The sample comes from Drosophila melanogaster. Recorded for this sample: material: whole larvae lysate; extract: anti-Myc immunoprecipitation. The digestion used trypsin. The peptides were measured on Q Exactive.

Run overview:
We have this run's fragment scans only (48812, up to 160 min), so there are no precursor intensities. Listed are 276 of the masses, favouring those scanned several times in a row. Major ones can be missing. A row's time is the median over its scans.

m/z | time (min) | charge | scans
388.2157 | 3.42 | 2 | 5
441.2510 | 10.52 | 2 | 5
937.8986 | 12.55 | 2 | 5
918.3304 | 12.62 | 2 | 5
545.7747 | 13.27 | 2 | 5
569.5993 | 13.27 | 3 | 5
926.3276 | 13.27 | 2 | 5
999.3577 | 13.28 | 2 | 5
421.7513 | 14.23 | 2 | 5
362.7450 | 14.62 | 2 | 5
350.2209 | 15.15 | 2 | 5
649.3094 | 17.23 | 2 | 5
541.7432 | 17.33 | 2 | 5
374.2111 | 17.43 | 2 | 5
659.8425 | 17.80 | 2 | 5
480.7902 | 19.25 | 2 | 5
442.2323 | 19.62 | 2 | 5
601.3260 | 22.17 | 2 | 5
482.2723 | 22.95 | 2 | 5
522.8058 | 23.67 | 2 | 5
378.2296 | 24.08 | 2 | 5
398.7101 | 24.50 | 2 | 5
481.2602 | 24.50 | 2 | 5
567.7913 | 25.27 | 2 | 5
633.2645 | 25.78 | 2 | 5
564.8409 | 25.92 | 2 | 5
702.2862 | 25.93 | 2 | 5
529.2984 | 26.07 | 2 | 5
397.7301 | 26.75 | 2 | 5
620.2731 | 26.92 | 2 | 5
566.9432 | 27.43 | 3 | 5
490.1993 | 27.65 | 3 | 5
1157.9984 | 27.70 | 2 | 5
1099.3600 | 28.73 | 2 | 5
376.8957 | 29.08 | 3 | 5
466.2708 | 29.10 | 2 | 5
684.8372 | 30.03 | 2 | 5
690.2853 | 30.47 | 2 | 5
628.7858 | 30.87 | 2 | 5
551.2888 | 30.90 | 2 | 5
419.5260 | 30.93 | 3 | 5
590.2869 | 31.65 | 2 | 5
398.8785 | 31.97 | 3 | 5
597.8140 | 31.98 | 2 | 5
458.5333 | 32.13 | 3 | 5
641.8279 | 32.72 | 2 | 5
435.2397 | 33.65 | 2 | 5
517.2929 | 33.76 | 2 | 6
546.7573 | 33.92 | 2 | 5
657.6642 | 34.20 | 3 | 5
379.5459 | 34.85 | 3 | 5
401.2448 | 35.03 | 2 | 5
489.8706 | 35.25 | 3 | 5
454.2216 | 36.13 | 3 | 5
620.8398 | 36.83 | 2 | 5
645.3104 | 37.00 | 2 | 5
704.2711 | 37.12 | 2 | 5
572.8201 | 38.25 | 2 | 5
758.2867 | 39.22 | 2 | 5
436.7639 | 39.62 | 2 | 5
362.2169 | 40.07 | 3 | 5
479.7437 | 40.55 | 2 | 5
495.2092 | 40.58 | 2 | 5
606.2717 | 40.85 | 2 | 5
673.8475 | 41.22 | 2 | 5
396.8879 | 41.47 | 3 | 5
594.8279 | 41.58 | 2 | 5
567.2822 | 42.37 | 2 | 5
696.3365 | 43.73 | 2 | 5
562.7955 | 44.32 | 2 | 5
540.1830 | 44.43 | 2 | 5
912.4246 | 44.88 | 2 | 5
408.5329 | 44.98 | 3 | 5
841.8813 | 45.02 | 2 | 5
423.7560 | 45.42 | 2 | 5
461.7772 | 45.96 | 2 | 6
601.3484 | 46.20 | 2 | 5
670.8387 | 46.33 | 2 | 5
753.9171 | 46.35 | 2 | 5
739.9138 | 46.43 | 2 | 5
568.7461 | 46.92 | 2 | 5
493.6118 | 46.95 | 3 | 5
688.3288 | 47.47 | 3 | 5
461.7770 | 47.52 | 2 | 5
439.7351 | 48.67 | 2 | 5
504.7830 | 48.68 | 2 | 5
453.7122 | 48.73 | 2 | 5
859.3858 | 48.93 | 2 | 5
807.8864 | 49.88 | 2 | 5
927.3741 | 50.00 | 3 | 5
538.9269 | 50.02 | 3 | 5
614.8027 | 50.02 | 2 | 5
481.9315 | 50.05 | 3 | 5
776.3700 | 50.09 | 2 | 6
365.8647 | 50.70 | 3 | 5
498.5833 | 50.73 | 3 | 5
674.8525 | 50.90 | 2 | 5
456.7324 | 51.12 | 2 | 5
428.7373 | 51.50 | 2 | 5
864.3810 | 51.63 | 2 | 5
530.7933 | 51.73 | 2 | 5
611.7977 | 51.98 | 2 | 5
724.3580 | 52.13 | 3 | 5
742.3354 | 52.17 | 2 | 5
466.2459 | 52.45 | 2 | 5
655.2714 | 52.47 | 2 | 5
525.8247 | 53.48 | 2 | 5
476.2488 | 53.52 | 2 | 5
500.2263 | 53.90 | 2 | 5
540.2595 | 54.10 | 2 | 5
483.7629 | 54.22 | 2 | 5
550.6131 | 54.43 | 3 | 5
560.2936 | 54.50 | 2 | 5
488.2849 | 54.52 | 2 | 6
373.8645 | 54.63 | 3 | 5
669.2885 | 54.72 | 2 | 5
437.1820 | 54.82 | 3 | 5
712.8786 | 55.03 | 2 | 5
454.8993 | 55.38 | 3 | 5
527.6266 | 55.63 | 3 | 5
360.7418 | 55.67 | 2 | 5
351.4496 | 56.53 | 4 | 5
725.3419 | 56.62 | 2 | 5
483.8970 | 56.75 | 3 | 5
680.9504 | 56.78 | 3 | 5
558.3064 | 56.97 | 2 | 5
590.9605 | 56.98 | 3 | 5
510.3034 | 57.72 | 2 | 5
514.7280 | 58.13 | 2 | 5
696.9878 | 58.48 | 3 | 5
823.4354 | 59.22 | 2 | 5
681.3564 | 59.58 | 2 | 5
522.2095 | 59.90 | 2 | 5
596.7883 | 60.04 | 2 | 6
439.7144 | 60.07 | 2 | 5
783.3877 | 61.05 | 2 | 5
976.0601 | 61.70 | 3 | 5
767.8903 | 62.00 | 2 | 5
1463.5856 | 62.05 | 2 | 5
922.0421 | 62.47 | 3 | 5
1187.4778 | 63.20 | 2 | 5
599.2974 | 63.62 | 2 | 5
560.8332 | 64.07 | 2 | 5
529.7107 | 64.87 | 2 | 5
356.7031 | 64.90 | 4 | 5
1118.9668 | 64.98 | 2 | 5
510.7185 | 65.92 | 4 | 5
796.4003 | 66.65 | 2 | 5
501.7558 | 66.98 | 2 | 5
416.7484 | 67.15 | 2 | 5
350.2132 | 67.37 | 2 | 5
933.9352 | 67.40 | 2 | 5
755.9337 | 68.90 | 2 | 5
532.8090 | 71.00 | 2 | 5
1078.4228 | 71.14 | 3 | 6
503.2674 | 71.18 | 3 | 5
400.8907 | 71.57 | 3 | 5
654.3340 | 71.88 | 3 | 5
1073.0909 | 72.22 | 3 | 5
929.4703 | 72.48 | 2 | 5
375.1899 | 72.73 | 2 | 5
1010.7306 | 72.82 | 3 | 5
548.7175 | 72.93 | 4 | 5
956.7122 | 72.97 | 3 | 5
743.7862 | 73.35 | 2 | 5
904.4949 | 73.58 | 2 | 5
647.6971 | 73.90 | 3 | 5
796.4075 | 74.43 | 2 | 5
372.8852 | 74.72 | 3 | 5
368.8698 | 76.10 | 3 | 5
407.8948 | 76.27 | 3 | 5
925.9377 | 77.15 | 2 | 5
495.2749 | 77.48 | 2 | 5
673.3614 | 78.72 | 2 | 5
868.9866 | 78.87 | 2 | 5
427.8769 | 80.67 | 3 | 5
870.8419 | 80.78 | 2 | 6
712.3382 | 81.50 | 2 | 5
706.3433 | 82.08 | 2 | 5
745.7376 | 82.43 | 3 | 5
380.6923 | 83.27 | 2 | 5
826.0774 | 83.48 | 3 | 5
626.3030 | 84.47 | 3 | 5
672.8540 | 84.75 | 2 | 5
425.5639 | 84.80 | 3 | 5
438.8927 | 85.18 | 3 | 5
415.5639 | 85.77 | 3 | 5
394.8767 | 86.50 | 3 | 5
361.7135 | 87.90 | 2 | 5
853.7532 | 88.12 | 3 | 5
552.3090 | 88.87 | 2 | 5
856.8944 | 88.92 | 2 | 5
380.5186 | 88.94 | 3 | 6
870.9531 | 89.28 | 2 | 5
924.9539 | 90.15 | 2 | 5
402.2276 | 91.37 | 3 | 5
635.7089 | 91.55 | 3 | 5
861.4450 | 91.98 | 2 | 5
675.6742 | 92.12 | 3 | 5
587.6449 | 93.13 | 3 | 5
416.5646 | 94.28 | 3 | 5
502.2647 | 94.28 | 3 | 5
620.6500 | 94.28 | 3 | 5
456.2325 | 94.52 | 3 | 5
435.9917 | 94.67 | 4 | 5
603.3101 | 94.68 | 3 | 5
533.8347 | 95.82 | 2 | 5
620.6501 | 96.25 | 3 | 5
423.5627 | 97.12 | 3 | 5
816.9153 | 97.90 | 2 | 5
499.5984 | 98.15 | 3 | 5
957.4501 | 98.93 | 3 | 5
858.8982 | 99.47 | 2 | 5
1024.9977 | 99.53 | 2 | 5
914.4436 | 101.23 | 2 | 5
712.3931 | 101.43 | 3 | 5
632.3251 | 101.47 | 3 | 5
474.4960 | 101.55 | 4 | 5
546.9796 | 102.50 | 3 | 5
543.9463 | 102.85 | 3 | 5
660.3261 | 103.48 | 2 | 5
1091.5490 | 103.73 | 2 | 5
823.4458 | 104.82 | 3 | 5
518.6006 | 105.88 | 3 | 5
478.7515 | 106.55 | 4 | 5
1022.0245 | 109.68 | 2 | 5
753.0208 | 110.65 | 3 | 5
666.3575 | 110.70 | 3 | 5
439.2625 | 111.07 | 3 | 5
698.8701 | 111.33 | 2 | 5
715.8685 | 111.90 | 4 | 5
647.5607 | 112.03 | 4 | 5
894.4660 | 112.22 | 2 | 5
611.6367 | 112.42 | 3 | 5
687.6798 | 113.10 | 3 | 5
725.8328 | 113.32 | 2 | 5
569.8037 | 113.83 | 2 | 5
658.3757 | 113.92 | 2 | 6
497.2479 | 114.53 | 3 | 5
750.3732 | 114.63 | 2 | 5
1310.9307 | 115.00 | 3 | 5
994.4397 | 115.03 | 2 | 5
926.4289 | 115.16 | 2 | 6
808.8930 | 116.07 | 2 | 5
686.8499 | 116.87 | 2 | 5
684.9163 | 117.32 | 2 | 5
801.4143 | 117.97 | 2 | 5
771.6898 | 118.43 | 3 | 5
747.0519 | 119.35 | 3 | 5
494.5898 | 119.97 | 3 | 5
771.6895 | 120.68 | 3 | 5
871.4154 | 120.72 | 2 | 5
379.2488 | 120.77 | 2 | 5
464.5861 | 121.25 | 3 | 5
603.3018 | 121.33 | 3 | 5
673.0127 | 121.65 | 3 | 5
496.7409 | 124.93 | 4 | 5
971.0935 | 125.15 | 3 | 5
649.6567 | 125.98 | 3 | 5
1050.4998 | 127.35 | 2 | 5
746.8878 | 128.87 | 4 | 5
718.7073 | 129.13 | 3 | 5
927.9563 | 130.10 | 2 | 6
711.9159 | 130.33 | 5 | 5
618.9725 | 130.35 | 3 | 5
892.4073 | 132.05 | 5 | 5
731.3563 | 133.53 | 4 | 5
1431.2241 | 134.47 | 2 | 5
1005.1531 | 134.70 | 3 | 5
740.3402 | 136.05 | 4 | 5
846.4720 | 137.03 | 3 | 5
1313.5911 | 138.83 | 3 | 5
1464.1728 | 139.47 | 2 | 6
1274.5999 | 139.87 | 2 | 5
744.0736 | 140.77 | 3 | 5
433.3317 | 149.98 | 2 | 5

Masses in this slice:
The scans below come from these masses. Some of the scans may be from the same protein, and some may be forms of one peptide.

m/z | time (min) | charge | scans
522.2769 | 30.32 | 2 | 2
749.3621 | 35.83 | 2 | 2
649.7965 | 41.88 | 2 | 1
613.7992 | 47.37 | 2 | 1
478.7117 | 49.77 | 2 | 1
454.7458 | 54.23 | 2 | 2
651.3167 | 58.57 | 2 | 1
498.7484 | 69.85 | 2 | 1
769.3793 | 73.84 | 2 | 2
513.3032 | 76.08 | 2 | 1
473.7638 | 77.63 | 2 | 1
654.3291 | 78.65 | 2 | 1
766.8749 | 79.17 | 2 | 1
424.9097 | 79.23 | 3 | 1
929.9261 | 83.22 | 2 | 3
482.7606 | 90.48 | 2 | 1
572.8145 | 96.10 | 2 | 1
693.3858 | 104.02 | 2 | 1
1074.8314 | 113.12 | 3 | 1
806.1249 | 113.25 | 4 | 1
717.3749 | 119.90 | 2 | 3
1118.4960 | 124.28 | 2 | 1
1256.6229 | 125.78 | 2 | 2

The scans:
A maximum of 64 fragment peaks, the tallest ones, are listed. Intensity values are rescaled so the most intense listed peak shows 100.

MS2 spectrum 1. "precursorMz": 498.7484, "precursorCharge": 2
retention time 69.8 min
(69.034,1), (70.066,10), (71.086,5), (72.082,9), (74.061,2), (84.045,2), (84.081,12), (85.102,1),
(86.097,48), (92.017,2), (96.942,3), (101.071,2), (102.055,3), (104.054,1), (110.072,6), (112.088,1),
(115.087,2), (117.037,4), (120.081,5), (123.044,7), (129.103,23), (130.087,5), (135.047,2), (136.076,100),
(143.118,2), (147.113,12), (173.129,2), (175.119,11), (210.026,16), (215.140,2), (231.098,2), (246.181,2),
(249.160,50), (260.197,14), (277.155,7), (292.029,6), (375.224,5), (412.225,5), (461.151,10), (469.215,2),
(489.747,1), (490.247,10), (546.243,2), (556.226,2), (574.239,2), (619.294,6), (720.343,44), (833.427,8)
Ion assignments: y(1) = 147.11, y(2) = 260.20, y(3) = 375.22, y(4) = 490.25, y(5) = 619.29, y(6) = 720.34, y(7) = 833.43, b(2) = 277.16, y(1)-H2O = 129.10, y(1)-NH3 = 130.09, a(2) = 249.16, precursor-H2O 2+ = 489.75, internal LT = 215.14, internal TE = 231.10, internal TEDD = 461.15, imm T = 74.06, imm E-H2O = 84.05, imm K-NH3 = 84.08, imm L/I = 86.10, imm E = 102.06, imm Y = 136.08
Peptide matches: {"YLTEDDLK": "99%"}
From: DNA topoisomerase 2 (Top2, P15348)

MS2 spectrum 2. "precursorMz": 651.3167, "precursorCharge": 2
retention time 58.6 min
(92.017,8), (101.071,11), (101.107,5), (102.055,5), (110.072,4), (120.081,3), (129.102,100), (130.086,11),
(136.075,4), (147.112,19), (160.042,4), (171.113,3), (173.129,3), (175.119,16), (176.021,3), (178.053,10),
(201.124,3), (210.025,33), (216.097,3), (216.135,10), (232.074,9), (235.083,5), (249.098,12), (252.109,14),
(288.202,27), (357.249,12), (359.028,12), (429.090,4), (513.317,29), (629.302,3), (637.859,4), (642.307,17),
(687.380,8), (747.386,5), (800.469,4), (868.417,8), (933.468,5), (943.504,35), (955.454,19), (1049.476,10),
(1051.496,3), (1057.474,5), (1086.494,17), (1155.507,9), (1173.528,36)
Ion assignments: y(1) = 147.11, y(3) = 357.25, y(7) = 868.42, y(8) = 955.45, y(9) = 1086.49, y(10) = 1173.53, b(2) = 216.14, b(10) = 1155.51, y(1)-H2O = 129.10, y(1)-NH3 = 130.09, a(1) = 101.11, precursor-H2O 2+ = 642.31, imm Y = 136.08
Peptide matches: {"KSMSSYC(+57.02)TPLK": "99%"}
From: Calcium-transporting ATPase sarcoplasmic/endoplasmic reticulum type (SERCA, P22700)

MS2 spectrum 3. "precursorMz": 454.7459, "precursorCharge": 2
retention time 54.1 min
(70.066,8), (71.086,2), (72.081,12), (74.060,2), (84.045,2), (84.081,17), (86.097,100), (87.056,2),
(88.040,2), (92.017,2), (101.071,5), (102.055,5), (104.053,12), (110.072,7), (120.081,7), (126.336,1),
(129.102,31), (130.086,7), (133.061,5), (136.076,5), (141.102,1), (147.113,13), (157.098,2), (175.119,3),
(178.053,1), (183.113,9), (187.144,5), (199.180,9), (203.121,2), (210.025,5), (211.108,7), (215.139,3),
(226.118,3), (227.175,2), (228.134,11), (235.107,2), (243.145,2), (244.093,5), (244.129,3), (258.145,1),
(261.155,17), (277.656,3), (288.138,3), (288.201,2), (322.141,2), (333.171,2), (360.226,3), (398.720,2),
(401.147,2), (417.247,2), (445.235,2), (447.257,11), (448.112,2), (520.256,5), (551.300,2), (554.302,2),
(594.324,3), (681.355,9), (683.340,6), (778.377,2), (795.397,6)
Ion assignments: y(1) = 147.11, y(2) = 261.16, y(3) = 360.23, y(4) = 447.26, y(5) = 594.32, y(6) = 681.36, y(7) = 795.40, b(2) = 228.13, y(1)-H2O = 129.10, y(1)-NH3 = 130.09, y(2)-H2O = 243.15, y(2)-NH3 = 244.13, y(7)-NH3 = 778.38, b(2)-NH3 = 211.11, internal SF = 235.11, internal SFS = 322.14, imm V = 72.08, imm K-NH3 = 84.08, imm L/I = 86.10, imm N = 87.06, imm F = 120.08
Peptide matches: {"LNSFSVNK": "99%"}
From: Calcium-transporting ATPase sarcoplasmic/endoplasmic reticulum type (SERCA, P22700)

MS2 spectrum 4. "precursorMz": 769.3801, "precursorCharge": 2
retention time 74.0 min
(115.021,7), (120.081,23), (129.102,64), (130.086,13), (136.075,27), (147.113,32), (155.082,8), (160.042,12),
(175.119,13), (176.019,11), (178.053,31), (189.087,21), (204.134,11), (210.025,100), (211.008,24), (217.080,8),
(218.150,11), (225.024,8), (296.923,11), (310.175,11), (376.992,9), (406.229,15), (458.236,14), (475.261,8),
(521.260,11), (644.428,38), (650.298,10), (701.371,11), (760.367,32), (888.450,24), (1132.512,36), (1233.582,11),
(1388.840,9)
Ion assignments: y(1) = 147.11, y(2) = 204.13, y(4) = 406.23, y(5) = 521.26, y(6) = 650.30, b(8) = 888.45, b(10) = 1132.51, b(11) = 1233.58, y(1)-H2O = 129.10, y(1)-NH3 = 130.09, precursor-H2O 2+ = 760.37, imm F = 120.08
Peptide matches: {"RIGVFAEDEDTTGK": "90%"}
From: Calcium-transporting ATPase sarcoplasmic/endoplasmic reticulum type (SERCA, P22700)

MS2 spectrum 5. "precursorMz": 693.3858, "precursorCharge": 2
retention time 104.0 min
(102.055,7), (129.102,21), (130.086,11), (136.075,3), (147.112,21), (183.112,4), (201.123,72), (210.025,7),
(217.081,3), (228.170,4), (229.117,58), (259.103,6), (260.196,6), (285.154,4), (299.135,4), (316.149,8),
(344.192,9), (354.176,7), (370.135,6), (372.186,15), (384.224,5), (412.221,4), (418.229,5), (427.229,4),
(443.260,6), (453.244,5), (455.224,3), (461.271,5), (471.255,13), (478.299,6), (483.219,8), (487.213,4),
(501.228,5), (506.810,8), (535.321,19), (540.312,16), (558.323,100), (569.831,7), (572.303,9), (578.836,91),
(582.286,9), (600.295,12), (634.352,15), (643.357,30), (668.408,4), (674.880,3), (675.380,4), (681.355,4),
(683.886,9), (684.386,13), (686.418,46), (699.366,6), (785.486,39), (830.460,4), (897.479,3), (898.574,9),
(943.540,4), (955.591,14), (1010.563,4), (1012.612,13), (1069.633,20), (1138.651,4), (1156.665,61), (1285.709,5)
Ion assignments: y(1) = 147.11, y(4) = 418.23, y(8) = 830.46, y(9) = 943.54, y(1)-H2O = 129.10, y(1)-NH3 = 130.09, y(7)-H2O = 699.37, precursor-H2O 2+ = 684.39
Peptide matches: {"QGASVILADLPSSK": "90%"}
From: 3-hydroxyacyl-CoA dehydrogenase type-2 (scu, O18404)

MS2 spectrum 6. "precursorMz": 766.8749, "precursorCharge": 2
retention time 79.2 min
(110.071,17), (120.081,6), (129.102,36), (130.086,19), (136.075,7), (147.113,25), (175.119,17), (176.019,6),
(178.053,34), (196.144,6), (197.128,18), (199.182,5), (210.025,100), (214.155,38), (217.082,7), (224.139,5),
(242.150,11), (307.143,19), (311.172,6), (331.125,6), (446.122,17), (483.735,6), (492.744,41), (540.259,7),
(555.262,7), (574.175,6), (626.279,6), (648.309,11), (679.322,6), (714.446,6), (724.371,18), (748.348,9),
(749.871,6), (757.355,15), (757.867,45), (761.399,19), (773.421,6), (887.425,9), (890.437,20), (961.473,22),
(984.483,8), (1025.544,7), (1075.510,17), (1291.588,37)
Ion assignments: y(1) = 147.11, y(2) = 307.14, y(5) = 648.31, y(6) = 761.40, y(7) = 890.44, y(8) = 961.47, y(9) = 1075.51, y(11) = 1291.59, b(2) = 242.15, y(1)-H2O = 129.10, y(1)-NH3 = 130.09, b(2)-H2O = 224.14, b(3)-H2O = 311.17, b(6)-NH3 = 626.28, a(2) = 214.16, precursor-H2O 2+ = 757.87, internal SE = 217.08, internal SEN = 331.13
Peptide matches: {"QLSENAEINNLC(+57.02)K": "99%"}
From: DNA topoisomerase 2 (Top2, P15348)

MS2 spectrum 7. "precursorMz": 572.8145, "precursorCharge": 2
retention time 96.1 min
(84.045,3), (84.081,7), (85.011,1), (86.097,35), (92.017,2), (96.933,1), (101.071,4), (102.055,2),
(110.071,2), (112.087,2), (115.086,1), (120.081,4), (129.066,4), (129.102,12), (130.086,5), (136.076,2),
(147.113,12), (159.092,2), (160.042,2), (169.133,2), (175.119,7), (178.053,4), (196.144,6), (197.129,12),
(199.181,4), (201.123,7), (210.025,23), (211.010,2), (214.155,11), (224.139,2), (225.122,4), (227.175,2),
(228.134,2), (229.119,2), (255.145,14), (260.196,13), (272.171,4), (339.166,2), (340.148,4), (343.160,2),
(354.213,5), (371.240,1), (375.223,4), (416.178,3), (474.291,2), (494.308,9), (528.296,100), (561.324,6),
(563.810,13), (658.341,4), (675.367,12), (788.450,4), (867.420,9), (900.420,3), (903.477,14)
Ion assignments: y(1) = 147.11, y(2) = 260.20, y(3) = 375.22, y(4) = 474.29, y(5) = 561.32, y(6) = 675.37, y(7) = 788.45, y(8) = 903.48, y(1)-H2O = 129.10, y(1)-NH3 = 130.09, y(6)-NH3 = 658.34, b(2)-H2O = 224.14, b(2)-NH3 = 225.12, b(3)-H2O = 339.17, b(3)-NH3 = 340.15, b(8)-H2O = 867.42, a(1) = 101.07, a(2) = 214.16, precursor-H2O 2+ = 563.81, internal DLN = 343.16, internal NSVD = 416.18, imm Q-NH3 = 84.05, imm K-NH3 = 84.08, imm L/I = 86.10
Peptide matches: {"QIDLNSVDLK": "99%"}
From: Mesencephalic astrocyte-derived neurotrophic factor homolog (Manf, Q9XZ63)

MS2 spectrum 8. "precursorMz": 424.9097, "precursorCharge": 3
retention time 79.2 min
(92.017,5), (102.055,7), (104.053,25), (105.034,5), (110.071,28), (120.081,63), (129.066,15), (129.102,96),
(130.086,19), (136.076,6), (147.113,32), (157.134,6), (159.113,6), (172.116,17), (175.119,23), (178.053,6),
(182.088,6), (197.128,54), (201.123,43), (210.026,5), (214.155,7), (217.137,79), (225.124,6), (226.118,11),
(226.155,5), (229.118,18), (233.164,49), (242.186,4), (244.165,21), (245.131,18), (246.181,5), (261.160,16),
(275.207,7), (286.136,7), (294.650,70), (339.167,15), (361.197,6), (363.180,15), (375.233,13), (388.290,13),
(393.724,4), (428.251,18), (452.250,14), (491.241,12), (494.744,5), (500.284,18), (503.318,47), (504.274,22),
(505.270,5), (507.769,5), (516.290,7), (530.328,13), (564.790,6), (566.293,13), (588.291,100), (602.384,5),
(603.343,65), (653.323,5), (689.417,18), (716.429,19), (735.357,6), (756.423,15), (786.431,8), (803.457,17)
Against scan 7, the neutral mass is about 128.09 Da heavier. Recurring here: that scan's y(1). Shifted by that mass: that scan's y(2) to 388.29 (y(3) here), y(3) to 503.32 (y(4) here), y(4) to 602.38 (y(5) here), y(5) to 689.42 (y(6) here), y(6) to 803.46 (y(7) here).
Ion assignments: y(1) = 147.11, y(2) = 275.21, y(3) = 388.29, y(4) = 503.32, y(5) = 602.38, y(6) = 689.42, y(7) = 803.46, y(9) 2+ = 516.29, y(1)-H2O = 129.10, y(1)-NH3 = 130.09, y(7)-NH3 = 786.43, y(7)-NH3 2+ = 393.72, b(2)-NH3 = 225.12, b(3)-H2O = 339.17, b(4)-H2O = 452.25, b(5)-H2O = 566.29, b(6)-H2O = 653.32, a(2) = 214.16
Peptide matches: {"QIDLNSVDLKK": "99%"}
From: Mesencephalic astrocyte-derived neurotrophic factor homolog (Manf, Q9XZ63)

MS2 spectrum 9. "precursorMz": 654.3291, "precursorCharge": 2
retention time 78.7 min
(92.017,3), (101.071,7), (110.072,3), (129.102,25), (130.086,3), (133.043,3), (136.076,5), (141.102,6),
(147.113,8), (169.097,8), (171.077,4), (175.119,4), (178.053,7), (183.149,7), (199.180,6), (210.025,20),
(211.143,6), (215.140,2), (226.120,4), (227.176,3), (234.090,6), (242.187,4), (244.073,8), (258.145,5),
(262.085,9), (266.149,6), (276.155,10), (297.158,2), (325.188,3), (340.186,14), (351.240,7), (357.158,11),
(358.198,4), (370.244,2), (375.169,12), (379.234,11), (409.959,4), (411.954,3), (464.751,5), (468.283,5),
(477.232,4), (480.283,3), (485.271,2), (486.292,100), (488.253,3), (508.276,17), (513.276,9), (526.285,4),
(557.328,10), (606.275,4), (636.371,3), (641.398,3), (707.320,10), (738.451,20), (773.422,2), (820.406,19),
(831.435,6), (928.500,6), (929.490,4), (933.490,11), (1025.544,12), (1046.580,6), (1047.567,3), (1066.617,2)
Ion assignments: y(1) = 147.11, y(5) = 477.23, y(6) = 606.28, y(7) = 707.32, y(8) = 820.41, y(9) = 933.49, y(10) = 1046.58, b(2) = 262.09, b(3) = 375.17, b(4) = 488.25, b(7) = 831.44, y(1)-H2O = 129.10, y(1)-NH3 = 130.09, b(2)-H2O = 244.07, b(3)-H2O = 357.16, a(1) = 133.04, a(2) = 234.09
Peptide matches: {"C(+57.02)TLILTEGDSAK": "99%"}
From: DNA topoisomerase 2 (Top2, P15348)

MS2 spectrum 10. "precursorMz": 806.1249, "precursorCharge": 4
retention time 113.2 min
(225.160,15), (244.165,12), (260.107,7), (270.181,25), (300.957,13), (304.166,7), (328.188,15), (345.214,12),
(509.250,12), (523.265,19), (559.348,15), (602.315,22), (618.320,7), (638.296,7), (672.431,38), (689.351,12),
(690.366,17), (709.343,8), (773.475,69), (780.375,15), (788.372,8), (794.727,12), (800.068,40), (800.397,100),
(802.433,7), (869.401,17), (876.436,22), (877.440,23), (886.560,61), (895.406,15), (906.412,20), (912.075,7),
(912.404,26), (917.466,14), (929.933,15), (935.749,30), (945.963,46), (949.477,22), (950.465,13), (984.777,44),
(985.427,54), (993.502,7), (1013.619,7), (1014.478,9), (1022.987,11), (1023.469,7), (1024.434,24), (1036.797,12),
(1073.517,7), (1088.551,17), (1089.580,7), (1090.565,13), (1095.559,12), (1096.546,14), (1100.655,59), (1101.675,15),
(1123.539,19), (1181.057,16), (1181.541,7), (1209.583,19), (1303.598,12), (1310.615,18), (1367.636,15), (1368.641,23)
Ion assignments: y(5) = 602.32, y(6) = 689.35, y(7) = 802.43, y(8) = 917.47, y(16) 2+ = 929.93, y(20) 2+ = 1123.54, y(21) 2+ = 1181.06, y(24) 2+ = 1367.64, y(24) 3+ = 912.08, y(25) 3+ = 935.75, y(26) 3+ = 984.78, y(28) 3+ = 1036.80, b(3) = 270.18, b(24) 2+ = 1310.62, b(25) 3+ = 906.41, y(9)-H2O = 1014.48
Peptide matches: {"IGVFAEDEDTTGKSYSGREFDDLSPTEQK": "90%"}
From: Calcium-transporting ATPase sarcoplasmic/endoplasmic reticulum type (SERCA, P22700)

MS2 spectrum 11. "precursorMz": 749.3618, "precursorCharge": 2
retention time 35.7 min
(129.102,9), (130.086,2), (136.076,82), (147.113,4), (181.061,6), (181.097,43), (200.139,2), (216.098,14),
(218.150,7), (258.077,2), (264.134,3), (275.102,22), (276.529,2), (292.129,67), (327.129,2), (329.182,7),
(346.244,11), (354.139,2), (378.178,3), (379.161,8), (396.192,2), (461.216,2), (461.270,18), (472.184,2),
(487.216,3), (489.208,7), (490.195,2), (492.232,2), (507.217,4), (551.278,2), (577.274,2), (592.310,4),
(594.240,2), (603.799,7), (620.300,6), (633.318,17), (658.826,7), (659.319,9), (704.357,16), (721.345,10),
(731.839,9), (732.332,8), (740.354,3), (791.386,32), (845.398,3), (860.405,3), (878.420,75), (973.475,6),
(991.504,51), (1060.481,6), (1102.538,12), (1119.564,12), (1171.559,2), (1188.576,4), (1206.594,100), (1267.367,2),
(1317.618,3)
Ion assignments: y(1) = 147.11, y(2) = 218.15, y(3) = 346.24, y(4) = 461.27, y(6) = 633.32, y(7) = 704.36, y(8) = 791.39, y(8) 2+ = 396.19, y(9) = 878.42, y(10) = 991.50, y(11) = 1119.56, y(12) = 1206.59, y(12) 2+ = 603.80, b(2) = 292.13, b(3) = 379.16, b(4) = 507.22, b(5) = 620.30, y(1)-H2O = 129.10, y(1)-NH3 = 130.09, y(2)-H2O = 200.14, y(9)-H2O = 860.41, y(11)-NH3 = 1102.54, y(11)-H2O 2+ = 551.28, y(12)-H2O = 1188.58, y(13)-NH3 = 1317.62, y(13)-H2O 2+ = 658.83, y(13)-NH3 2+ = 659.32, b(2)-NH3 = 275.10, b(4)-H2O = 489.21, b(4)-NH3 = 490.20, a(2) = 264.13, a(5) = 592.31, precursor-H2O 2+ = 740.35, internal QS = 216.10, internal SQL = 329.18, imm Y = 136.08
Peptide matches: {"YQSQLSSAGDDKAK": "99%"}
From: ATP synthase F(1) complex subunit delta, mitochondrial (ATPsyndelta, Q9W2X6)

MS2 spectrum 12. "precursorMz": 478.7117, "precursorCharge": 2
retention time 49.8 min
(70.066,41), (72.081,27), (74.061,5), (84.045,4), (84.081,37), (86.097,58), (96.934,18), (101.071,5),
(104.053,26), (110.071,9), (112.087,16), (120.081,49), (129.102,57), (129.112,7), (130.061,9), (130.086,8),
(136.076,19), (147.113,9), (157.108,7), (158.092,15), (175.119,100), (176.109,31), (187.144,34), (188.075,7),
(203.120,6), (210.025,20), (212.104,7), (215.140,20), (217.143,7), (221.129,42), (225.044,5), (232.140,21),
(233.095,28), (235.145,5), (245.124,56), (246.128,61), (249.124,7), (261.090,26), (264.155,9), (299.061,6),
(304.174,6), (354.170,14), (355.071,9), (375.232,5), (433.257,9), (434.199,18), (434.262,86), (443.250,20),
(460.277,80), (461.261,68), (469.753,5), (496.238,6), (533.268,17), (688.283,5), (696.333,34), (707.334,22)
Ion assignments: y(1) = 175.12, y(2) = 232.14, y(4) = 434.20, y(5) = 533.27, y(6) = 696.33, b(2) = 261.09, y(1)-H2O = 157.11, y(1)-NH3 = 158.09, a(2) = 233.10, imm V = 72.08, imm E-H2O = 84.05, imm M = 104.05, imm R-NH3 = 112.09, imm R = 129.11, imm Y = 136.08
Peptide matches: {"MEYVSDGR": "99%"}
From: DNA topoisomerase 2 (Top2, P15348)

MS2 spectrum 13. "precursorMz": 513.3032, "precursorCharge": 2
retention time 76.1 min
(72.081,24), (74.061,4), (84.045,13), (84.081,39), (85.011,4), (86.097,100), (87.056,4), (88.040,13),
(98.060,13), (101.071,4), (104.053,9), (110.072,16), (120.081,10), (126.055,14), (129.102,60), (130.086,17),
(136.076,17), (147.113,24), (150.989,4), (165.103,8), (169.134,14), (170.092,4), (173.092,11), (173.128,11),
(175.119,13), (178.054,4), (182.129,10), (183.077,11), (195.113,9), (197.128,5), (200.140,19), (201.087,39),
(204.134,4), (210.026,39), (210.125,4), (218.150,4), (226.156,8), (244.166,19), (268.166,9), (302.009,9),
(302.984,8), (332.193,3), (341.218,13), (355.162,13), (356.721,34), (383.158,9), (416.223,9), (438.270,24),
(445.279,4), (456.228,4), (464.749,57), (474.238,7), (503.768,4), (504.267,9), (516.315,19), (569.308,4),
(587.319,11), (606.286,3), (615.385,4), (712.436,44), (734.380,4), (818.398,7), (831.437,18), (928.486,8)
Ion assignments: y(1) = 147.11, y(2) = 204.13, y(3) = 332.19, y(4) = 445.28, y(5) = 516.32, y(6) = 615.39, y(7) = 712.44, y(7) 2+ = 356.72, b(2) = 201.09, y(1)-H2O = 129.10, y(1)-NH3 = 130.09, b(2)-H2O = 183.08, a(2) = 173.09, internal PVA = 268.17, imm V = 72.08, imm E-H2O = 84.05, imm K-NH3 = 84.08, imm L/I = 86.10, imm Q = 101.07
Peptide matches: {"EAIPVALQGK": "99%"}
From: ATP-dependent RNA helicase DDX47 (pths, Q9VIF6)

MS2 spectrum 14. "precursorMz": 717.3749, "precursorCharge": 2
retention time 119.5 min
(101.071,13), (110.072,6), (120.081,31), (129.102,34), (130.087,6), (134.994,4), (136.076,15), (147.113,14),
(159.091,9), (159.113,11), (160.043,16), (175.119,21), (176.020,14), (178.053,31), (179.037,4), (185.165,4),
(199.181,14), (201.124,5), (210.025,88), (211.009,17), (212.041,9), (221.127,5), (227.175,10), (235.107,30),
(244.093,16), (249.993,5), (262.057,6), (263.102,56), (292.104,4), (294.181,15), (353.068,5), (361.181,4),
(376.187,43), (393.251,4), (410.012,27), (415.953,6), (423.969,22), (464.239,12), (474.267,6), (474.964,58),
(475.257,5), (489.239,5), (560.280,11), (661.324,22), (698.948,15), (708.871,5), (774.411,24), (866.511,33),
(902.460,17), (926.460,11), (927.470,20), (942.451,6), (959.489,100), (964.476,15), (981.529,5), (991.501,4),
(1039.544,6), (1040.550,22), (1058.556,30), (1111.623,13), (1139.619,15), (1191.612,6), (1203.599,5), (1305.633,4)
Ion assignments: y(1) = 175.12, y(3) = 361.18, y(4) = 489.24, y(5) = 560.28, y(6) = 661.32, y(7) = 774.41, y(8) = 902.46, y(9) = 959.49, y(10) = 1058.56, b(2) = 263.10, b(3) = 376.19, b(4) = 475.26, y(9)-NH3 = 942.45, y(10)-H2O = 1040.55, a(2) = 235.11, imm Q = 101.07, imm F = 120.08
Peptide matches: {"DFLVGQLTAQADR": "99%"}
From: DNA topoisomerase 2 (Top2, P15348)

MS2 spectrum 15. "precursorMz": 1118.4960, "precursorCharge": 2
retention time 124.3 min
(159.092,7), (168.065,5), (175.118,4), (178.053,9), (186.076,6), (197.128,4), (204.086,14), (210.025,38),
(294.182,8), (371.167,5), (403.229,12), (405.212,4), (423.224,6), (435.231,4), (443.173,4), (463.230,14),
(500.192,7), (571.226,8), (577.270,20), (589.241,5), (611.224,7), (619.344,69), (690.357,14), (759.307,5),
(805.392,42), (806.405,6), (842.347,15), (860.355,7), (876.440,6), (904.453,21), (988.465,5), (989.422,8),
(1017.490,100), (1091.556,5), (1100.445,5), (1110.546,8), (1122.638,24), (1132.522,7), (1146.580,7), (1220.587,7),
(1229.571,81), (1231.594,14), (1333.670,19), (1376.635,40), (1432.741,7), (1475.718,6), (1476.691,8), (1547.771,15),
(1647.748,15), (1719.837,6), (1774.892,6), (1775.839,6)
Ion assignments: y(2) = 294.18, y(3) = 423.22, y(5) = 619.34, y(9) = 1017.49, y(10) = 1132.52, y(11) = 1229.57, y(12) = 1376.64, y(13) = 1475.72, y(15) = 1647.75, y(17) = 1775.84, b(8) = 589.24, b(11) = 860.36, y(3)-H2O = 405.21, b(6)-H2O = 443.17, b(7)-H2O = 500.19, b(8)-H2O = 571.23, b(11)-H2O = 842.35, b(12)-H2O = 989.42, internal PV = 197.13
Peptide matches: {"SMGGGAGAGDVFPDPDGEPVEFK": "90%"}
From: DNA topoisomerase 2 (Top2, P15348)

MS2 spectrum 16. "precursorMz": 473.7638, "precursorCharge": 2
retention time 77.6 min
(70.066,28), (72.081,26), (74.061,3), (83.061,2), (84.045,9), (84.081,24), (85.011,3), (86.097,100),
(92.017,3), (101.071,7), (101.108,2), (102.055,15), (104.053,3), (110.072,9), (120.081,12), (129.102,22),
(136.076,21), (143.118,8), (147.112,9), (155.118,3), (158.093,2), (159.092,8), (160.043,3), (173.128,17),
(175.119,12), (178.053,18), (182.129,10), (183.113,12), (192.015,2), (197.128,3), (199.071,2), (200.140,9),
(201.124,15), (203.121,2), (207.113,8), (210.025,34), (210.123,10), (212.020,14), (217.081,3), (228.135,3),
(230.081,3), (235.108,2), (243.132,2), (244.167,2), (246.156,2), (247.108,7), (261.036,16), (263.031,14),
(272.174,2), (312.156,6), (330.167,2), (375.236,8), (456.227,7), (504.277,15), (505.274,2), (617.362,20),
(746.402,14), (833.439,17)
Ion assignments: y(1) = 175.12, y(3) = 375.24, y(4) = 504.28, y(5) = 617.36, y(6) = 746.40, y(7) = 833.44, b(2) = 201.12, b(3) = 330.17, y(1)-NH3 = 158.09, b(2)-H2O = 183.11, b(3)-H2O = 312.16, a(2) = 173.13, imm E-H2O = 84.05, imm L/I = 86.10, imm E = 102.06
Peptide matches: {"LSELESLR": "99%"}
From: DNA topoisomerase 2 (Top2, P15348)

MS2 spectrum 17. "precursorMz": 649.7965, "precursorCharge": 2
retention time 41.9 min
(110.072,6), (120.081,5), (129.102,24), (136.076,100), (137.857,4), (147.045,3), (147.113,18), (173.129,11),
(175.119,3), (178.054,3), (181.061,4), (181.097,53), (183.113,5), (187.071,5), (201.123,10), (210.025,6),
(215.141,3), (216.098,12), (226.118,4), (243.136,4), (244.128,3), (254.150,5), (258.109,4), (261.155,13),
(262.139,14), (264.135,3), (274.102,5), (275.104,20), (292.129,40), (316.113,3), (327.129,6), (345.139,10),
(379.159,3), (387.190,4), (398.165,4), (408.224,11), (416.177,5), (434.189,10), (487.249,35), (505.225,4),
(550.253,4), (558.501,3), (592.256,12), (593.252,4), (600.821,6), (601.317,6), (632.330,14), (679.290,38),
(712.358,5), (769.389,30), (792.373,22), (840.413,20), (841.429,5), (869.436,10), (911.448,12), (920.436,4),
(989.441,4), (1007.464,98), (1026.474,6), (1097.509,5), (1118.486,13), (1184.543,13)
Relative to scan 11, this peptide measures about 199.13 Da lighter. Recurring here: scan 11's b(2), b(3) and y(1). Moved by the same mass: that scan's y(4) to 262.14 (y(2) here), y(6) to 434.19 (y(4) here), y(7) to 505.23 (y(5) here), y(8) to 592.26 (y(6) here), y(9) to 679.29 (y(7) here).
Ion assignments: y(1) = 147.11, y(2) = 262.14, y(4) = 434.19, y(5) = 505.23, y(6) = 592.26, y(7) = 679.29, y(8) = 792.37, y(9) = 920.44, y(10) = 1007.46, b(2) = 292.13, b(3) = 379.16, y(1)-H2O = 129.10, y(2)-H2O = 244.13, y(4)-H2O = 416.18, y(11)-NH3 = 1118.49, b(2)-NH3 = 275.10, a(2) = 264.14, internal QS = 216.10, imm Y = 136.08
Peptide matches: {"YQSQLSSAGDDK": "99%"}
From: ATP synthase F(1) complex subunit delta, mitochondrial (ATPsyndelta, Q9W2X6)
Likely interfering peptide: ISADAAGPQPQDK (2+), giving b(2) = 201.12, b(4) = 387.19, y(4) = 487.25, y(6) = 712.36, y(7) = 769.39

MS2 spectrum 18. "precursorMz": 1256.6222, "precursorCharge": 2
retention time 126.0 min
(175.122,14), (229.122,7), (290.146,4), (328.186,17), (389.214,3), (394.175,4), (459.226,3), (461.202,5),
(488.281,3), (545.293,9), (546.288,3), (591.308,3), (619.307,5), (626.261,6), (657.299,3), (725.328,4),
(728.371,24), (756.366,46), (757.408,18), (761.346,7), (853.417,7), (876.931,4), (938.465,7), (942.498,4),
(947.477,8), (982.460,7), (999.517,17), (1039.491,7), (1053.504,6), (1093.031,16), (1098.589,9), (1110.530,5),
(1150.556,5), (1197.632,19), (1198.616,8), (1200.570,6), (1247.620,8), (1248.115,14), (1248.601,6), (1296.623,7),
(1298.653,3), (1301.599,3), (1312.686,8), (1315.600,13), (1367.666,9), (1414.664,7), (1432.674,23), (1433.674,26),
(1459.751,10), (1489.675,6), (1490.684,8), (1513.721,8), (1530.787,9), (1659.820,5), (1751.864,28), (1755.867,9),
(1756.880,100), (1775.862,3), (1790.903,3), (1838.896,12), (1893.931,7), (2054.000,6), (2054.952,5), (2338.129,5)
Ion assignments: y(1) = 175.12, y(2) = 290.15, y(3) = 389.21, y(4) = 488.28, y(7) = 757.41, y(9) = 942.50, y(10) = 999.52, y(11) = 1098.59, y(13) = 1312.69, y(14) = 1459.75, y(15) = 1530.79, y(16) = 1659.82, y(17) = 1756.88, y(18) = 1893.93, y(18) 2+ = 947.48, y(21) 2+ = 1093.03, y(22) 2+ = 1150.56, b(3) = 328.19, b(6) = 619.31, b(7) = 756.37, b(8) = 853.42, b(9) = 982.46, b(10) = 1053.50, b(11) = 1200.57, b(12) = 1315.60, b(13) = 1414.66, b(14) = 1513.72, b(23) = 2338.13, y(18)-H2O 2+ = 938.47, a(7) = 728.37, precursor-H2O 2+ = 1247.62, precursor-NH3 2+ = 1248.12
Peptide matches: {"LVDSGFHPEAFDVVGGQPTAVVDR": "99%"}
From: Translocon-associated protein subunit beta (SsRbeta, Q9VUZ0)

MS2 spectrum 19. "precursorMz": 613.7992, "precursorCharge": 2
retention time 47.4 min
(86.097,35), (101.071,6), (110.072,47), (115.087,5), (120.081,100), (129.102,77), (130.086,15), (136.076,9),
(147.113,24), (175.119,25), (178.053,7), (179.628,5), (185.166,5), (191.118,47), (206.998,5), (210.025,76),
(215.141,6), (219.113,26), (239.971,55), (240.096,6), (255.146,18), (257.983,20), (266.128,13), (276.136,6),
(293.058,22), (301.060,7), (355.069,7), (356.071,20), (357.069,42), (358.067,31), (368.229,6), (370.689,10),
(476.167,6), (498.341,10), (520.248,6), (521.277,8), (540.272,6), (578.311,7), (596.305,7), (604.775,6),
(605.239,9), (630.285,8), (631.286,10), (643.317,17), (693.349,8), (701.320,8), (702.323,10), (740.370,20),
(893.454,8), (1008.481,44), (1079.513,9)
Ion assignments: y(1) = 147.11, y(5) = 578.31, y(6) = 693.35, y(8) = 893.45, y(9) = 1008.48, y(10) = 1079.51, y(10) 2+ = 540.27, b(2) = 219.11, y(1)-H2O = 129.10, y(1)-NH3 = 130.09, a(2) = 191.12, imm L/I = 86.10, imm F = 120.08
Peptide matches: {"FADSLDDSTKK": "99%"}
From: Mesencephalic astrocyte-derived neurotrophic factor homolog (Manf, Q9XZ63)

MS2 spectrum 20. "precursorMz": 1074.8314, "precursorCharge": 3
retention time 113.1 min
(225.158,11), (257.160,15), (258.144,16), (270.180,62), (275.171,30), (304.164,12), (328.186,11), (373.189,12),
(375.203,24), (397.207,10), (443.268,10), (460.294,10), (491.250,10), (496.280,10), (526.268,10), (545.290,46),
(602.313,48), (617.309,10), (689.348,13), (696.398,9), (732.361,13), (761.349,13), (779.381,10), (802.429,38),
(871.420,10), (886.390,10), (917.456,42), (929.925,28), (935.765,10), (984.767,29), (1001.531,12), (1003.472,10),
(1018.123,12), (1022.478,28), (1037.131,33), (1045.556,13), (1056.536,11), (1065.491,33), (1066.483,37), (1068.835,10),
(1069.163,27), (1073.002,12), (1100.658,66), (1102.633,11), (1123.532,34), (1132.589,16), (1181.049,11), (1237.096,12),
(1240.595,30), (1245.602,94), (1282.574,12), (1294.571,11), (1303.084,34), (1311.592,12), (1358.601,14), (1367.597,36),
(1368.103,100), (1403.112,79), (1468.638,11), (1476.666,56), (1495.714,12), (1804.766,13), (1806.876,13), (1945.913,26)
Ion assignments: y(2) = 275.17, y(5) = 602.31, y(6) = 689.35, y(7) = 802.43, y(8) = 917.46, y(13) 2+ = 761.35, y(16) 2+ = 929.93, y(18) 2+ = 1022.48, y(19) 2+ = 1073.00, y(20) 2+ = 1123.53, y(21) 2+ = 1181.05, y(23) 2+ = 1303.08, y(24) 2+ = 1367.60, y(25) 2+ = 1403.11, y(26) 2+ = 1476.67, y(26) 3+ = 984.77, b(3) = 270.18, b(7) = 732.36, y(2)-H2O = 257.16, y(2)-NH3 = 258.14, y(23)-NH3 2+ = 1294.57, y(24)-H2O 2+ = 1358.60, precursor-NH3 3+ = 1068.84, internal GVF = 304.16, internal GVFA = 375.20, precursor-NH3 3+ 13C = 1069.16, y(24) 2+ 13C = 1368.10
Peptide matches: {"IGVFAEDEDTTGKSYSGREFDDLSPTEQK selected as M+1": "99%"}
From: Calcium-transporting ATPase sarcoplasmic/endoplasmic reticulum type (SERCA, P22700)

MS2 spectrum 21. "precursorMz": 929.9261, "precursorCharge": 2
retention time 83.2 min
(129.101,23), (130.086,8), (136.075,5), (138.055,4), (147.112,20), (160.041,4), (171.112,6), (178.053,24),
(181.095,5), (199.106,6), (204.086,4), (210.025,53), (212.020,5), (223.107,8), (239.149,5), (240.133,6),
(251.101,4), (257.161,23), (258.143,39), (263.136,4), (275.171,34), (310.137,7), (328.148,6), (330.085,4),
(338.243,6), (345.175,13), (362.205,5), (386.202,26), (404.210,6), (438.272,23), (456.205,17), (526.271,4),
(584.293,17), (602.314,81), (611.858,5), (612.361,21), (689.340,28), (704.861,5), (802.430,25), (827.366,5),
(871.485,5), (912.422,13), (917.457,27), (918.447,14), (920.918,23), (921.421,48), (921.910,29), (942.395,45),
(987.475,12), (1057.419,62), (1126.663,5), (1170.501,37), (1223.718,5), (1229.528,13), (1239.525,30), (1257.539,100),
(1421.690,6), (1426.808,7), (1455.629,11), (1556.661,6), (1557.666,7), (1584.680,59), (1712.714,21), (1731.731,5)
Against scan 10, the neutral mass is about 1362.63 Da lighter. The peaks in common include that scan's y(5), y(6), y(7) and y(8).
Ion assignments: y(1) = 147.11, y(2) = 275.17, y(3) = 404.21, y(5) = 602.31, y(6) = 689.34, y(7) = 802.43, y(8) = 917.46, b(2) = 251.10, b(7) = 827.37, b(8) = 942.40, b(9) = 1057.42, b(10) = 1170.50, b(11) = 1257.54, b(13) = 1455.63, b(14) = 1584.68, b(15) = 1712.71, y(1)-H2O = 129.10, y(1)-NH3 = 130.09, y(2)-H2O = 257.16, y(2)-NH3 = 258.14, y(3)-H2O = 386.20, y(5)-H2O = 584.29, b(11)-H2O = 1239.53, a(2) = 223.11, a(3) = 310.14, precursor-H2O 2+ = 920.92, precursor-NH3 2+ = 921.42, internal PT-CO = 171.11, internal PT-H2O = 181.10, internal PT = 199.11, internal PTE = 328.15, internal PTEQ = 456.21, imm Y = 136.08
Peptide matches: {"SYSGREFDDLSPTEQK": "99%"}
From: Calcium-transporting ATPase sarcoplasmic/endoplasmic reticulum type (SERCA, P22700)

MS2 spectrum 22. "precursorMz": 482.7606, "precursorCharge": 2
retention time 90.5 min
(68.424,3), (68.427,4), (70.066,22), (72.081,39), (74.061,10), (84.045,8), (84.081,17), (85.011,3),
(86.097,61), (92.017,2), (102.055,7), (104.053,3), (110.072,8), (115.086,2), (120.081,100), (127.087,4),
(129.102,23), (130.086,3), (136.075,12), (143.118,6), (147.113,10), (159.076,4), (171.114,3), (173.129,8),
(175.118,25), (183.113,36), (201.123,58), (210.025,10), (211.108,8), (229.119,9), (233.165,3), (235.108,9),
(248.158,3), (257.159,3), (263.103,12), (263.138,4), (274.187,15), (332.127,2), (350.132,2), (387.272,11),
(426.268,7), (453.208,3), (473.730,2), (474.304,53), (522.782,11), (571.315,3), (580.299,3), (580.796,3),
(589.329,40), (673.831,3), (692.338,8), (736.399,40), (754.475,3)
Ion assignments: y(1) = 175.12, y(2) = 274.19, y(3) = 387.27, y(4) = 474.30, y(5) = 589.33, y(6) = 736.40, b(2) = 229.12, y(2)-NH3 = 257.16, y(5)-H2O = 571.32, b(2)-H2O = 211.11, a(1) = 102.06, a(2) = 201.12, internal FD-CO = 235.11, internal FD = 263.10, internal FDS-H2O = 332.13, internal FDS = 350.13, imm V = 72.08, imm E-H2O = 84.05, imm L/I = 86.10, imm F = 120.08
Peptide matches: {"EVFDSIVR": "90%"}
From: Calcium-transporting ATPase sarcoplasmic/endoplasmic reticulum type (SERCA, P22700)

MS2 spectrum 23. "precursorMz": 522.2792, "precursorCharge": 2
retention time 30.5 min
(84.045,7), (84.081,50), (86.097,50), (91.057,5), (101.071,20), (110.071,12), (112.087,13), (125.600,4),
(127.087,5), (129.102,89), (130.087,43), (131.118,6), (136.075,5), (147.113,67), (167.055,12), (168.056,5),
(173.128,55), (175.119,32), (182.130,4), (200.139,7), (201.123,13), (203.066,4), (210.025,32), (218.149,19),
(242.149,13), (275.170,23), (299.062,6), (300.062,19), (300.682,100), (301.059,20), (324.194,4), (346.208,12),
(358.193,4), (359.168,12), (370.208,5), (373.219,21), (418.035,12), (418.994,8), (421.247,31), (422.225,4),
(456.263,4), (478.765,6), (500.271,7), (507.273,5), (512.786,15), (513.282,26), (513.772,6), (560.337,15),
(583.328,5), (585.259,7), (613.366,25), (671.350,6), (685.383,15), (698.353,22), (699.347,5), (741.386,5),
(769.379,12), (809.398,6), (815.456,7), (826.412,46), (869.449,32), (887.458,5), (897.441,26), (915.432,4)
Ion assignments: y(1) = 147.11, y(2) = 218.15, y(3) = 275.17, y(4) = 346.21, y(7) = 685.38, y(8) 2+ = 421.25, y(9) 2+ = 478.77, b(2) = 203.07, b(3) = 359.17, b(5) = 585.26, b(6) = 698.35, b(7) = 769.38, b(8) = 826.41, b(9) = 897.44, y(1)-H2O = 129.10, y(1)-NH3 = 130.09, y(2)-H2O = 200.14, y(2)-NH3 = 201.12, a(7) = 741.39, a(9) = 869.45, precursor-H2O 2+ = 513.28, precursor-NH3 2+ = 513.77, internal LAG = 242.15, imm E-H2O = 84.05, imm K-NH3 = 84.08, imm L/I = 86.10, imm R-NH3 = 112.09
Peptide matches: {"SDRPELAGAK": "99%"}
From: LD07532p (wal, Q7KLW5)

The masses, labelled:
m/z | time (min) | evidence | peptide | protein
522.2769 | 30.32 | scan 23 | SDRPELAGAK | wal
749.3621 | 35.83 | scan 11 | YQSQLSSAGDDKAK | ATPsyndelta
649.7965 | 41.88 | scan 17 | YQSQLSSAGDDK | ATPsyndelta
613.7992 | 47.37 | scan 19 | FADSLDDSTKK | Manf
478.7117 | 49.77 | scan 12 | MEYVSDGR | Top2
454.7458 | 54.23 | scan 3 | LNSFSVNK | SERCA
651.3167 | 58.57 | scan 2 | KSMSSYC(+57.02)TPLK | SERCA
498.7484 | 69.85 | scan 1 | YLTEDDLK | Top2
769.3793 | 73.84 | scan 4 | RIGVFAEDEDTTGK | SERCA
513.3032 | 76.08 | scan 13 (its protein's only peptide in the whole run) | EAIPVALQGK | pths (rests on one peptide)
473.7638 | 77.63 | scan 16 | LSELESLR | Top2
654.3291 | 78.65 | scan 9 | C(+57.02)TLILTEGDSAK | Top2
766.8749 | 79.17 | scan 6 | QLSENAEINNLC(+57.02)K | Top2
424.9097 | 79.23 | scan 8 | QIDLNSVDLKK | Manf
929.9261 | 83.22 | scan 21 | SYSGREFDDLSPTEQK | SERCA
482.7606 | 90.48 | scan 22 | EVFDSIVR | SERCA
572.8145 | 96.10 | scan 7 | QIDLNSVDLK | Manf
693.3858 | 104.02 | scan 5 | QGASVILADLPSSK | scu
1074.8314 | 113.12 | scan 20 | IGVFAEDEDTTGKSYSGREFDDLSPTEQK selected as M+1 | SERCA
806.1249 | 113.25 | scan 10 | IGVFAEDEDTTGKSYSGREFDDLSPTEQK | SERCA
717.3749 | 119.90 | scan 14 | DFLVGQLTAQADR | Top2
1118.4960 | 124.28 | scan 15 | SMGGGAGAGDVFPDPDGEPVEFK | Top2
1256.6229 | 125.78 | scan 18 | LVDSGFHPEAFDVVGGQPTAVVDR | SsRbeta

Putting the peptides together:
- Scans 1, 6, 9, 12, 14, 15 and 16: 7 peptides of DNA topoisomerase 2 (Top2, P15348). These scans cover residues 435-446, 480-492, 502-509, 879-886, 1017-1029, 1150-1157 and 1213-1235 of its 1447 residues.
- Scans 2, 3, 4, 10, 20, 21 and 22: 6 peptides of Calcium-transporting ATPase sarcoplasmic/endoplasmic reticulum type (SERCA, P22700). These scans cover residues 452-459, 492-502, 606-613 and 638-667 of its 1020 residues.
- Scans 7, 8 and 19: 3 peptides of Mesencephalic astrocyte-derived neurotrophic factor homolog (Manf, Q9XZ63). These scans cover residues 38-48 and 121-131 of its 173 residues.
- Scans 11 and 17: 2 peptides of ATP synthase F(1) complex subunit delta, mitochondrial (ATPsyndelta, Q9W2X6). These scans cover residues 126-139 of its 157 residues.